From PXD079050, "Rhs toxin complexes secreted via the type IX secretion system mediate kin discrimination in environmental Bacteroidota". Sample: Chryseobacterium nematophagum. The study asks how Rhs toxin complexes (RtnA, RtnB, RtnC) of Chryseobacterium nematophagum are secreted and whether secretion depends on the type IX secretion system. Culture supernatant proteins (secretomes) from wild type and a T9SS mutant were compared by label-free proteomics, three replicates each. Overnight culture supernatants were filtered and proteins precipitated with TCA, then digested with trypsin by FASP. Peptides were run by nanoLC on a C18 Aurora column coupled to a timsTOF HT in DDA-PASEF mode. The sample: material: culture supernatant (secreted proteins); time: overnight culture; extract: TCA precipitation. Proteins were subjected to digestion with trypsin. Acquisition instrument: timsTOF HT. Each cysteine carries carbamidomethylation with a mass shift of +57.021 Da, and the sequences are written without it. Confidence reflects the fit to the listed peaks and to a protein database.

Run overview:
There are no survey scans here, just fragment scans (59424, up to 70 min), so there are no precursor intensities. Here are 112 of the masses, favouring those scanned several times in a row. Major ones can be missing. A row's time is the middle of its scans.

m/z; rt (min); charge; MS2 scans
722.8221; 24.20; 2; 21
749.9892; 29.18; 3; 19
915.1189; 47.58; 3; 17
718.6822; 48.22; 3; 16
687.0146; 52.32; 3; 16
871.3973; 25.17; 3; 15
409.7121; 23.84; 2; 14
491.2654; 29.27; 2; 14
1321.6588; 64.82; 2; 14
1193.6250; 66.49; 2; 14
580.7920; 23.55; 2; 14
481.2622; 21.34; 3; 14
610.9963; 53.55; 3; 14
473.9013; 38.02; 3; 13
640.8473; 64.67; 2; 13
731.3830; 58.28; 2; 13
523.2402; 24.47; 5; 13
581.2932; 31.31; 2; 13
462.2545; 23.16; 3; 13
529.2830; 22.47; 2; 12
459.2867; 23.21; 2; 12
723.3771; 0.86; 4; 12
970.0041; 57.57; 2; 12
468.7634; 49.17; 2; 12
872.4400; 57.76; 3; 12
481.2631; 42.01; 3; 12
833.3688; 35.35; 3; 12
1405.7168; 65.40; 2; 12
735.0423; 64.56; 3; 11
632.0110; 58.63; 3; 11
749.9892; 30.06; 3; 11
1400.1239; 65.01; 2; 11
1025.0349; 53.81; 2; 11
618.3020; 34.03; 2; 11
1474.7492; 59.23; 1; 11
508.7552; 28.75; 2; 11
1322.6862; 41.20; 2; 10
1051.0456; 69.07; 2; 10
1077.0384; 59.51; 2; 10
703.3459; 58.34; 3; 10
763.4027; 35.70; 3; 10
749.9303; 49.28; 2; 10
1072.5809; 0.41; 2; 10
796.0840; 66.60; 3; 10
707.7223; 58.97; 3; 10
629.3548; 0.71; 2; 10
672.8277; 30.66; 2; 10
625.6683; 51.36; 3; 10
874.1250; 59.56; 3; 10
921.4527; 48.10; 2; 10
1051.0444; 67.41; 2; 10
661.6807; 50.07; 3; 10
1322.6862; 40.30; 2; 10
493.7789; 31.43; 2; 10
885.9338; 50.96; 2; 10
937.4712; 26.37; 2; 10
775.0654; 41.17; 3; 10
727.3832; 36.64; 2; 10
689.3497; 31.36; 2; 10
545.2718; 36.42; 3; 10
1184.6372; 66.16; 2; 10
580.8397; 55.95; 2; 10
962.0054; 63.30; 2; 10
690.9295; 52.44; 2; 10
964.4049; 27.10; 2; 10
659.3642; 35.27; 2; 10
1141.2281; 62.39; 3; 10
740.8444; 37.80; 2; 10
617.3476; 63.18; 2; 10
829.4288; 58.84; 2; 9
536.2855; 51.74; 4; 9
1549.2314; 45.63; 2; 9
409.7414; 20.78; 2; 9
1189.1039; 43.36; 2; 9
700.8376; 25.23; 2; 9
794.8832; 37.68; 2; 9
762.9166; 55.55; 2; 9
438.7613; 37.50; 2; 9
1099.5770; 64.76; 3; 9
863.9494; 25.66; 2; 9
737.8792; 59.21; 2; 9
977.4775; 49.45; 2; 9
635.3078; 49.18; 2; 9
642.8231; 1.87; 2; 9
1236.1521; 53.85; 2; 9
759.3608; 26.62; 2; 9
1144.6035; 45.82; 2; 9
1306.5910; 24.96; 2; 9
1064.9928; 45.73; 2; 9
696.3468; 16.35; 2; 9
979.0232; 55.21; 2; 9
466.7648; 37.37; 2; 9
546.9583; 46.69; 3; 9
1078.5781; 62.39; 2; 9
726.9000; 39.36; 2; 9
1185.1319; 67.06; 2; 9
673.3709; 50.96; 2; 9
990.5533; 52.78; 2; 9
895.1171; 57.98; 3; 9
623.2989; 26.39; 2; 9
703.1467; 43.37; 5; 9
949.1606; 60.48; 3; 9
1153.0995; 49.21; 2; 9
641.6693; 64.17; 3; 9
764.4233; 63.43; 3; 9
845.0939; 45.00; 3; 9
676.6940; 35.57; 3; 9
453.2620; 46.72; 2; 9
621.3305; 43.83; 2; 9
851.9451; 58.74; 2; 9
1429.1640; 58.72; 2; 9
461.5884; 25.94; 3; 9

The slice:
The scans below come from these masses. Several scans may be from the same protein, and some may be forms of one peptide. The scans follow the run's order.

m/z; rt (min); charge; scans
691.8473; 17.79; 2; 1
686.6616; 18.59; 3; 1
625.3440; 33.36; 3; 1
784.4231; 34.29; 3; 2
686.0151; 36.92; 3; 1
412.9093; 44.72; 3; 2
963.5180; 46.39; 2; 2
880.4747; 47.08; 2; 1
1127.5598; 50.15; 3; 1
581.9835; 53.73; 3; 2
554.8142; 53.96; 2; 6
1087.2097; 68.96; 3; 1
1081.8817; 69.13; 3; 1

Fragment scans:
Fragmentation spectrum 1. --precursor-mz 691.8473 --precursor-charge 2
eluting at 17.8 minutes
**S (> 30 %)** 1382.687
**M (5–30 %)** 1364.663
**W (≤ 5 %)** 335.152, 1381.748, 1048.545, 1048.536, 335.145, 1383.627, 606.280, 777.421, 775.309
Top hit: VKSYIADRDCR (confidence 0.60)
From: Succinate--CoA ligase [ADP-forming] subunit alpha (sucD, A0A3M7LBH3), if the peptide is right
Matched peaks:
335.152,y2
606.280,y4
777.421,b7
1048.545,b9
775.309,y6-17
1382.687,precursor

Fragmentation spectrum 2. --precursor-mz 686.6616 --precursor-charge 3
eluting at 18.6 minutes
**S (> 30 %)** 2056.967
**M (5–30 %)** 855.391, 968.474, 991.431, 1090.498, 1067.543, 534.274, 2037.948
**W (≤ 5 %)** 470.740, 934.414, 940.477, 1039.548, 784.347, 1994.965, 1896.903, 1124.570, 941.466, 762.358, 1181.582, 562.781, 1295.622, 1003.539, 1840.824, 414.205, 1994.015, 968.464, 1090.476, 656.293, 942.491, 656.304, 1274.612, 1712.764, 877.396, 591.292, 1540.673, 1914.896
Top hit: GRTM[Oxidation]GHAGAIVGGDEDTAQAK (confidence 0.99)
From: Succinate--CoA ligase [ADP-forming] subunit alpha (sucD, A0A3M7LBH3)
Matched peaks:
762.358,y7
877.396,y8
934.414,y9
991.431,y10
1090.498,y11
1274.612,y13
656.293,b6
784.347,b8
855.391,b9
968.474,b10
1067.543,b11
534.274,b11^2
1124.570,b12
562.781,b12^2
1181.582,b13
591.292,b13^2
1540.673,b16
1712.764,b18
1840.824,b19
1003.539,b11-64
940.477,a10
1039.548,a11

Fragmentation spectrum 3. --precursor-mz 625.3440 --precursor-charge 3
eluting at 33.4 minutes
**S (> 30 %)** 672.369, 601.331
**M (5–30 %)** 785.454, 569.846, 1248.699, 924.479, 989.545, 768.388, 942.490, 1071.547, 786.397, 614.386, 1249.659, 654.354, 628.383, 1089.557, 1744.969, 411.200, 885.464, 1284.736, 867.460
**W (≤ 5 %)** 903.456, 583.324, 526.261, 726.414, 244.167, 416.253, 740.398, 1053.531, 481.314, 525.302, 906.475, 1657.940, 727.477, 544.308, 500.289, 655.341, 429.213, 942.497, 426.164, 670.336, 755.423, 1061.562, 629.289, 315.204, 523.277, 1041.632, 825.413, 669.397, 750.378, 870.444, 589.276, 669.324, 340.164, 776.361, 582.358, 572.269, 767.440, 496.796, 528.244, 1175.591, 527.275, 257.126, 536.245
Top hit: ESGSTKPVVGFIAGQTAPK (confidence 0.99)
From: Succinate--CoA ligase [ADP-forming] subunit alpha (sucD, A0A3M7LBH3)
Matched peaks:
244.167,y2
315.204,y3
416.253,y4
544.308,y5
601.331,y6
672.369,y7
785.454,y8
989.545,y10
1284.736,y13
1657.940,y17
1744.969,y18
786.397,b8
885.464,b9
942.490,b10
1089.557,b11
583.324,y6-18
654.354,y7-18
655.341,y7-17
767.440,y8-18
572.269,b6-18
669.324,b7-18
768.388,b8-18
867.460,b9-18
924.479,b10-18
1071.547,b11-18
1061.562,a11
257.126,internal-AGQ
500.289,internal-PVVGF

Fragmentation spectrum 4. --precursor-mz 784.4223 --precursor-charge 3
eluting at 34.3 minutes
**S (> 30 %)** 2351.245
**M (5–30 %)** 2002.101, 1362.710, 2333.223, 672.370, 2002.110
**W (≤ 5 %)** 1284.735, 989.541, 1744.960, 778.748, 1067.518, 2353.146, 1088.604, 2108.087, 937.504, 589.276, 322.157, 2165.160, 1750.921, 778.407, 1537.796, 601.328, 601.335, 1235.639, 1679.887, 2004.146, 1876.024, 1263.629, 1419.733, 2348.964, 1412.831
Against scan 3, this peptide measures about 477.23 Da heavier. The peaks in common include scan 3's y6, y7, y10, y13 and y18. Shifted by that mass: scan 3's b8 to 1263.629 (b11 here), b9 to 1362.710 (b12 here), b10 to 1419.733 (b13 here).
Top hit: WYKESGSTKPVVGFIAGQTAPK (confidence 0.99)
From: Succinate--CoA ligase [ADP-forming] subunit alpha (sucD, A0A3M7LBH3)
Matched peaks:
601.328,y6
672.370,y7
989.541,y10
1088.604,y11
1284.735,y13
1412.831,y14
1744.960,y18
937.504,y19^2
2002.101,y20
2165.160,y21
1067.518,b9
1263.629,b11
1362.710,b12
1419.733,b13
1679.887,b15
1750.921,b16
2108.087,b20
589.276,b4-18
322.157,a2
1235.639,a11
778.407,precursor-18^3
778.748,precursor-17^3
2351.245,precursor

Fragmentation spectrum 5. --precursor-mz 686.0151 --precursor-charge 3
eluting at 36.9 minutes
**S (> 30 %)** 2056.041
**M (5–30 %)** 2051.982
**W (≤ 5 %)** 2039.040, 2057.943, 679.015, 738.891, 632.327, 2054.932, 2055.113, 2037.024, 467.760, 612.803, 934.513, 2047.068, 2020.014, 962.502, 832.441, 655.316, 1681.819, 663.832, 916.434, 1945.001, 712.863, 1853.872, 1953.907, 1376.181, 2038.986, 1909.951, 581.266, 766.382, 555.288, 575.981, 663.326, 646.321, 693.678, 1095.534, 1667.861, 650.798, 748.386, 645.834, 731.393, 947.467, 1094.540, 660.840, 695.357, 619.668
Top hit: GGSEHLGKPVFN[Deamidated]TVADAVEK (confidence 0.90)
From: Succinate--CoA ligase [ADP-forming] subunit alpha (sucD, A0A3M7LBH3)
Matched peaks:
632.327,y6
731.393,y7
832.441,y8
947.467,y9
1094.540,y10
645.834,y12^2
581.266,b6
766.382,b8
962.502,b10
555.288,b11^2
612.803,b12^2
663.326,b13^2
712.863,b14^2
748.386,b15^2
1681.819,b17
1909.951,b19
934.513,a10
2056.041,precursor
663.832,b13^2 iso1
1095.534,y10 iso1

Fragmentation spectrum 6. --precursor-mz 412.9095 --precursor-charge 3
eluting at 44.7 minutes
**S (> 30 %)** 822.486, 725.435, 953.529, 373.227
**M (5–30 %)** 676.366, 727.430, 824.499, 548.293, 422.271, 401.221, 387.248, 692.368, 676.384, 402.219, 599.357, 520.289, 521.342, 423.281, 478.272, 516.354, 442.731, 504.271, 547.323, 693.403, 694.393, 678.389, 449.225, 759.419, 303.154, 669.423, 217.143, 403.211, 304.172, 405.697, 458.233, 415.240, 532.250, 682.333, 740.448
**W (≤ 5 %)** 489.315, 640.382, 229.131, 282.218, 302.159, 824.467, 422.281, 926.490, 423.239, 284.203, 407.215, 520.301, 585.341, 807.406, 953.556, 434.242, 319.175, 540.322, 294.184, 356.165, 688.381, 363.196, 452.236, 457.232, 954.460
Top hit: IGIMPGFVFKK (confidence 0.99)
From: Succinate--CoA ligase [ADP-forming] subunit alpha (sucD, A0A3M7LBH3)
Matched peaks:
422.281,y3
521.342,y4
725.435,y6
822.486,y7
953.529,y8
415.240,b4
401.221,internal-PGFV
676.384,internal-PGFVFK

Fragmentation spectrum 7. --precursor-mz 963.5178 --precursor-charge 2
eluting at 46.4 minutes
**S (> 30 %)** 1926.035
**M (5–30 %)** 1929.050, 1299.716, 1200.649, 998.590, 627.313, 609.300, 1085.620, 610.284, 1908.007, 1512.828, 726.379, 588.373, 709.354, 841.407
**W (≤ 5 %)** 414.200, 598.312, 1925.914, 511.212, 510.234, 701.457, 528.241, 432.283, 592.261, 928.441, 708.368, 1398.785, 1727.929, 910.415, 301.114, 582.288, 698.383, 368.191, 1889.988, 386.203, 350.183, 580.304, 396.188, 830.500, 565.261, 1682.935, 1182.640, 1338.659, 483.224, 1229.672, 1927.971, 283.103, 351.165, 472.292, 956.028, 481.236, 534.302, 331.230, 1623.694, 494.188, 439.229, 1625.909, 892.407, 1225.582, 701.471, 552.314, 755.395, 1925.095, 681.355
Top hit: ENGINVVDSPAEIGVTIAK (confidence 0.99)
From: Succinate--CoA ligase [ADP-forming] subunit alpha (sucD, A0A3M7LBH3)
Matched peaks:
331.230,y3
432.283,y4
588.373,y6
701.457,y7
830.500,y8
998.590,y10
1085.620,y11
1200.649,y12
1299.716,y13
1398.785,y14
1512.828,y15
1625.909,y16
1682.935,y17
301.114,b3
414.200,b4
528.241,b5
627.313,b6
726.379,b7
841.407,b8
928.441,b9
1225.582,b12
1338.659,b13
1182.640,y12-18
283.103,b3-18
396.188,b4-18
510.234,b5-18
511.212,b5-17
609.300,b6-18
610.284,b6-17
708.368,b7-18
709.354,b7-17
386.203,a4
698.383,a7

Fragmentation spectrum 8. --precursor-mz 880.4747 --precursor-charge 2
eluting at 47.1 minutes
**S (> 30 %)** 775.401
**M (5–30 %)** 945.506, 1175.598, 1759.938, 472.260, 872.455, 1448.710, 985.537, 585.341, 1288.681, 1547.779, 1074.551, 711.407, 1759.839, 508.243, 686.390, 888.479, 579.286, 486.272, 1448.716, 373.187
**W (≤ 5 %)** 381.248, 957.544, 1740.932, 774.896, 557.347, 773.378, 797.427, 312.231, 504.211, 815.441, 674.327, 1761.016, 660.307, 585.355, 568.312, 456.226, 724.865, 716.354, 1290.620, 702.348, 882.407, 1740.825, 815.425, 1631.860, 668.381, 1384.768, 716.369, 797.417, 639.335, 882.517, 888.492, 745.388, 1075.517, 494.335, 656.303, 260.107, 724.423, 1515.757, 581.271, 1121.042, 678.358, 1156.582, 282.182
Top hit: VIVCITEGIPVADM[Oxidation]VK (confidence 0.99)
From: Succinate--CoA ligase [ADP-forming] subunit alpha (sucD, A0A3M7LBH3)
Matched peaks:
508.243,y4
579.286,y5
775.401,y7
888.492,y8
945.506,y9
1074.551,y10
1175.598,y11
1288.681,y12
1448.710,y13
724.865,y13^2
1547.779,y14
312.231,b3
472.260,b4
585.341,b5
686.390,b6
815.441,b7
872.455,b8
985.537,b9
711.407,y7-64
716.354,y13-17^2
668.381,b6-18
797.427,b7-18
557.347,a5
957.544,a9
1759.938,precursor
260.107,internal-VC
381.248,internal-IPVA
486.272,internal-IVCI
504.211,internal-CITE

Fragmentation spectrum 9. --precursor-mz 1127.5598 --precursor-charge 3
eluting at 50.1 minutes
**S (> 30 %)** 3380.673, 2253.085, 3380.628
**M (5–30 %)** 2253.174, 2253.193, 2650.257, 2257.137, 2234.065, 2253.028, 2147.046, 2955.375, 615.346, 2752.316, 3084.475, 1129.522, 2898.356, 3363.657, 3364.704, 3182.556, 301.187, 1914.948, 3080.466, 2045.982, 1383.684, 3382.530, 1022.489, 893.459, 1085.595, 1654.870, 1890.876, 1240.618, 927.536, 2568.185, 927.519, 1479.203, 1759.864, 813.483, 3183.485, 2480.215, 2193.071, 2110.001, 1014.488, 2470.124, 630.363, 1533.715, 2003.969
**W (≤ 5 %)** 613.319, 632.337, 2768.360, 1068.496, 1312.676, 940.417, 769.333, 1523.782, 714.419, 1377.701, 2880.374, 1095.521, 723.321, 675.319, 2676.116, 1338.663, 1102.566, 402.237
Top hit: VVVQGFTGNEGTFHASQMIEYGTNVVGGVTPGK (confidence 0.99)
From: Succinate--CoA ligase [ADP-forming] subunit alpha (sucD, A0A3M7LBH3)
Matched peaks:
301.187,y3
402.237,y4
615.346,y7
714.419,y8
813.483,y9
927.519,y10
1085.595,y12
1377.701,y14
2650.257,y26
2898.356,y28
2955.375,y29
3182.556,y31
630.363,b6
1759.864,b17
1890.876,b18
2003.969,b19
2568.185,b24
1383.684,b26^2
2880.374,b28
3080.466,b30
1533.715,y30-17^2
1014.488,b10-17
3380.673,precursor

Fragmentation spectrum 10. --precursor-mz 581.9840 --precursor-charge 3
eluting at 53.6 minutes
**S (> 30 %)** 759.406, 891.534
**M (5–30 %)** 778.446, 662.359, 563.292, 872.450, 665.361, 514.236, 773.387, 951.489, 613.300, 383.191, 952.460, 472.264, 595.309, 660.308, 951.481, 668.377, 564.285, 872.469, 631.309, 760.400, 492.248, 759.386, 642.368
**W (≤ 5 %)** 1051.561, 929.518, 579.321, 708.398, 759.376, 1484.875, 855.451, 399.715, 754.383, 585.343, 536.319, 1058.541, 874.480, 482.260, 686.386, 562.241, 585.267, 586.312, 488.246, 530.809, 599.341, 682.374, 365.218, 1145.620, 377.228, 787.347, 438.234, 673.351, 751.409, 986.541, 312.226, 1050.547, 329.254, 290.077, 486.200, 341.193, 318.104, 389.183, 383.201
Relative to scan 8, the neutral mass is about 16.00 Da lighter. The peaks in common include that scan's b3, b4, b5, b6 and b8. Shifted by that mass: scan 8's y4 to 492.248, y5 to 563.292, y7 to 759.406, y9 to 929.518, y10 to 1058.541.
Top hit: VIVCITEGIPVADMVK (confidence 0.99)
From: Succinate--CoA ligase [ADP-forming] subunit alpha (sucD, A0A3M7LBH3)
Matched peaks:
377.228,y3
492.248,y4
563.292,y5
662.359,y6
759.406,y7
929.518,y9
1058.541,y10
312.226,b3
472.264,b4
585.343,b5
686.386,b6
872.450,b8
855.451,y8-17
668.377,b6-18
872.469,precursor^2
383.191,internal-PVAD
514.236,internal-PVADM
613.300,internal-PVADMV
Looks chimeric with: CILLEVVYR, charge 2, m/z 582.82; its peaks: y4 536.319, y5 665.361, y6 778.446, y7 891.534

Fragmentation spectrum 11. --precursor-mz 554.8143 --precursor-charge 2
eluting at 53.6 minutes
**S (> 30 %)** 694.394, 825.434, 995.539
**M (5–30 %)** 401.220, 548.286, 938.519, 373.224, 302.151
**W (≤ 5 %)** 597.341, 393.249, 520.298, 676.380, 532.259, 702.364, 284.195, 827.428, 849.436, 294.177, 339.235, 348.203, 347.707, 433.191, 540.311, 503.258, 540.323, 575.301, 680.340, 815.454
Relative to scan 6, the neutral mass is about 128.09 Da lighter. Moved by the same mass: scan 6's y4 to 393.249 (y3 here), y6 to 597.341 (y5 here), y7 to 694.394 (y6 here), y8 to 825.434 (y7 here).
Top hit: IGIMPGFVFK (confidence 0.99)
From: Succinate--CoA ligase [ADP-forming] subunit alpha (sucD, A0A3M7LBH3)
Matched peaks:
294.177,y2
393.249,y3
540.323,y4
597.341,y5
694.394,y6
347.707,y6^2
825.434,y7
938.519,y8
995.539,y9
284.195,b3
815.454,b8
302.151,internal-GIM
401.220,internal-PGFV
433.191,internal-MPGF
548.286,internal-PGFVF

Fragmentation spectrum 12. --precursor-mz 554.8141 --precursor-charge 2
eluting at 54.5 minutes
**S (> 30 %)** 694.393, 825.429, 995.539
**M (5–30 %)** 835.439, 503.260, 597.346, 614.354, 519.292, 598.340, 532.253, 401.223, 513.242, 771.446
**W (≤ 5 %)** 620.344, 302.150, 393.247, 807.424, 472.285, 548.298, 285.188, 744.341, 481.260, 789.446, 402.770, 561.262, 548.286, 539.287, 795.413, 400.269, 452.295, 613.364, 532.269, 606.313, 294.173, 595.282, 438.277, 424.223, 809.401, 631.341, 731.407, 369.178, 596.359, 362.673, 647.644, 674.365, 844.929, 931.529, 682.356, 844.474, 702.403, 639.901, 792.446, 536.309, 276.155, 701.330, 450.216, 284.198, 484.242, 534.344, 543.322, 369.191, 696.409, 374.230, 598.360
Same precursor as scan 11. Recurring here: scan 11's b3, y3, y5, y6, y7 and y9.
Top hit: IGIMPGFVFK (confidence 0.99)
From: Succinate--CoA ligase [ADP-forming] subunit alpha (sucD, A0A3M7LBH3)
Matched peaks:
393.247,y3
597.346,y5
694.393,y6
825.429,y7
995.539,y9
284.198,b3
302.150,internal-PGF
548.286,internal-PGFVF

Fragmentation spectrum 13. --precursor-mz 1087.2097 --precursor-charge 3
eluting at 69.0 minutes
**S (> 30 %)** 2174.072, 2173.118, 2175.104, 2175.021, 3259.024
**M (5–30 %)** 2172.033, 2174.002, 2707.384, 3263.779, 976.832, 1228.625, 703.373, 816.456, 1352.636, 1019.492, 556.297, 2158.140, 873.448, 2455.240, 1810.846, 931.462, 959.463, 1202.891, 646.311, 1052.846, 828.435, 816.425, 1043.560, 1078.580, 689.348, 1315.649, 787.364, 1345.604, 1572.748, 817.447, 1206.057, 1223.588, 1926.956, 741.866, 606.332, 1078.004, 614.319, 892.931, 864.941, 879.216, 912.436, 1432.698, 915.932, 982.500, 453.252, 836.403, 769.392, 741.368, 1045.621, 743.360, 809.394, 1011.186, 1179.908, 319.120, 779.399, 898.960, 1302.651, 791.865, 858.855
Top hit: EALELFINDPETEAVVM[Oxidation]IGEIGGGLEAEAAR (confidence 0.90)
From: Succinate--CoA ligase [ADP-forming] subunit alpha (sucD, A0A3M7LBH3)
Matched peaks:
646.311,y6
816.425,y8
873.448,y9
1043.560,y11
1352.636,y26^2
556.297,b5
703.373,b6
816.456,b7
1572.748,b14
912.436,y10-18

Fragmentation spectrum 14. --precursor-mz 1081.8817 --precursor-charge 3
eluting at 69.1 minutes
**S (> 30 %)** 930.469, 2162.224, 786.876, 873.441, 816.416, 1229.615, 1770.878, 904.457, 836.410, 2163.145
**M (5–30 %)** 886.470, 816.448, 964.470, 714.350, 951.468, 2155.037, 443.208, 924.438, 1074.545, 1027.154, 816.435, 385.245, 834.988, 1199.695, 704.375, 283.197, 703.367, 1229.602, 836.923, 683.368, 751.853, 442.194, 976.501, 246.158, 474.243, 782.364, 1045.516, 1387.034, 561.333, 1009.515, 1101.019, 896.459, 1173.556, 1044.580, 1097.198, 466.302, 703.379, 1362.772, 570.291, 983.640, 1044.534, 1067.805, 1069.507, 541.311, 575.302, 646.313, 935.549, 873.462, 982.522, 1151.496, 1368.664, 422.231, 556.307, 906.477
Against scan 13, the neutral mass is about 15.98 Da lighter. Recurring here: that scan's b5, b6, b7, y6, y8 and y9.
Top hit: EALELFINDPETEAVVMIGEIGGGLEAEAAR (confidence 0.85)
From: Succinate--CoA ligase [ADP-forming] subunit alpha (sucD, A0A3M7LBH3)
Matched peaks:
246.158,y2
646.313,y6
816.416,y8
873.441,y9
930.469,y10
1229.615,y13
443.208,b4
556.307,b5
703.367,b6
816.448,b7
1045.516,b9
1770.878,b16

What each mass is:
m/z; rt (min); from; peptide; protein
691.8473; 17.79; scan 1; VKSYIADRDCR (uncertain); sucD, if the peptide is right
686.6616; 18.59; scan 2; GRTM[Oxidation]GHAGAIVGGDEDTAQAK; sucD
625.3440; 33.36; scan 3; ESGSTKPVVGFIAGQTAPK; sucD
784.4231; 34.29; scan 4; WYKESGSTKPVVGFIAGQTAPK; sucD
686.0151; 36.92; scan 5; GGSEHLGKPVFN[Deamidated]TVADAVEK; sucD
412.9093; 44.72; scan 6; IGIMPGFVFKK; sucD
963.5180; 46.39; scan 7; ENGINVVDSPAEIGVTIAK; sucD
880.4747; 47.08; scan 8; VIVCITEGIPVADM[Oxidation]VK; sucD
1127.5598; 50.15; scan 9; VVVQGFTGNEGTFHASQMIEYGTNVVGGVTPGK; sucD
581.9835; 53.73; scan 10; VIVCITEGIPVADMVK; sucD
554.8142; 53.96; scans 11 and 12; IGIMPGFVFK; sucD
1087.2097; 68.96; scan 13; EALELFINDPETEAVVM[Oxidation]IGEIGGGLEAEAAR; sucD
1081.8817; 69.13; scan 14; EALELFINDPETEAVVMIGEIGGGLEAEAAR; sucD

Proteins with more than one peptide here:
- Scans 2, 3, 4, 5, 6, 7, 8, 9, 10, 11, 12, 13 and 14: 10 peptides of Succinate--CoA ligase [ADP-forming] subunit alpha (sucD, A0A3M7LBH3). These scans cover residues 11-63, 92-107, 135-145, 190-263 and 269-287 of its 293 residues. Scan 1 may belong here too.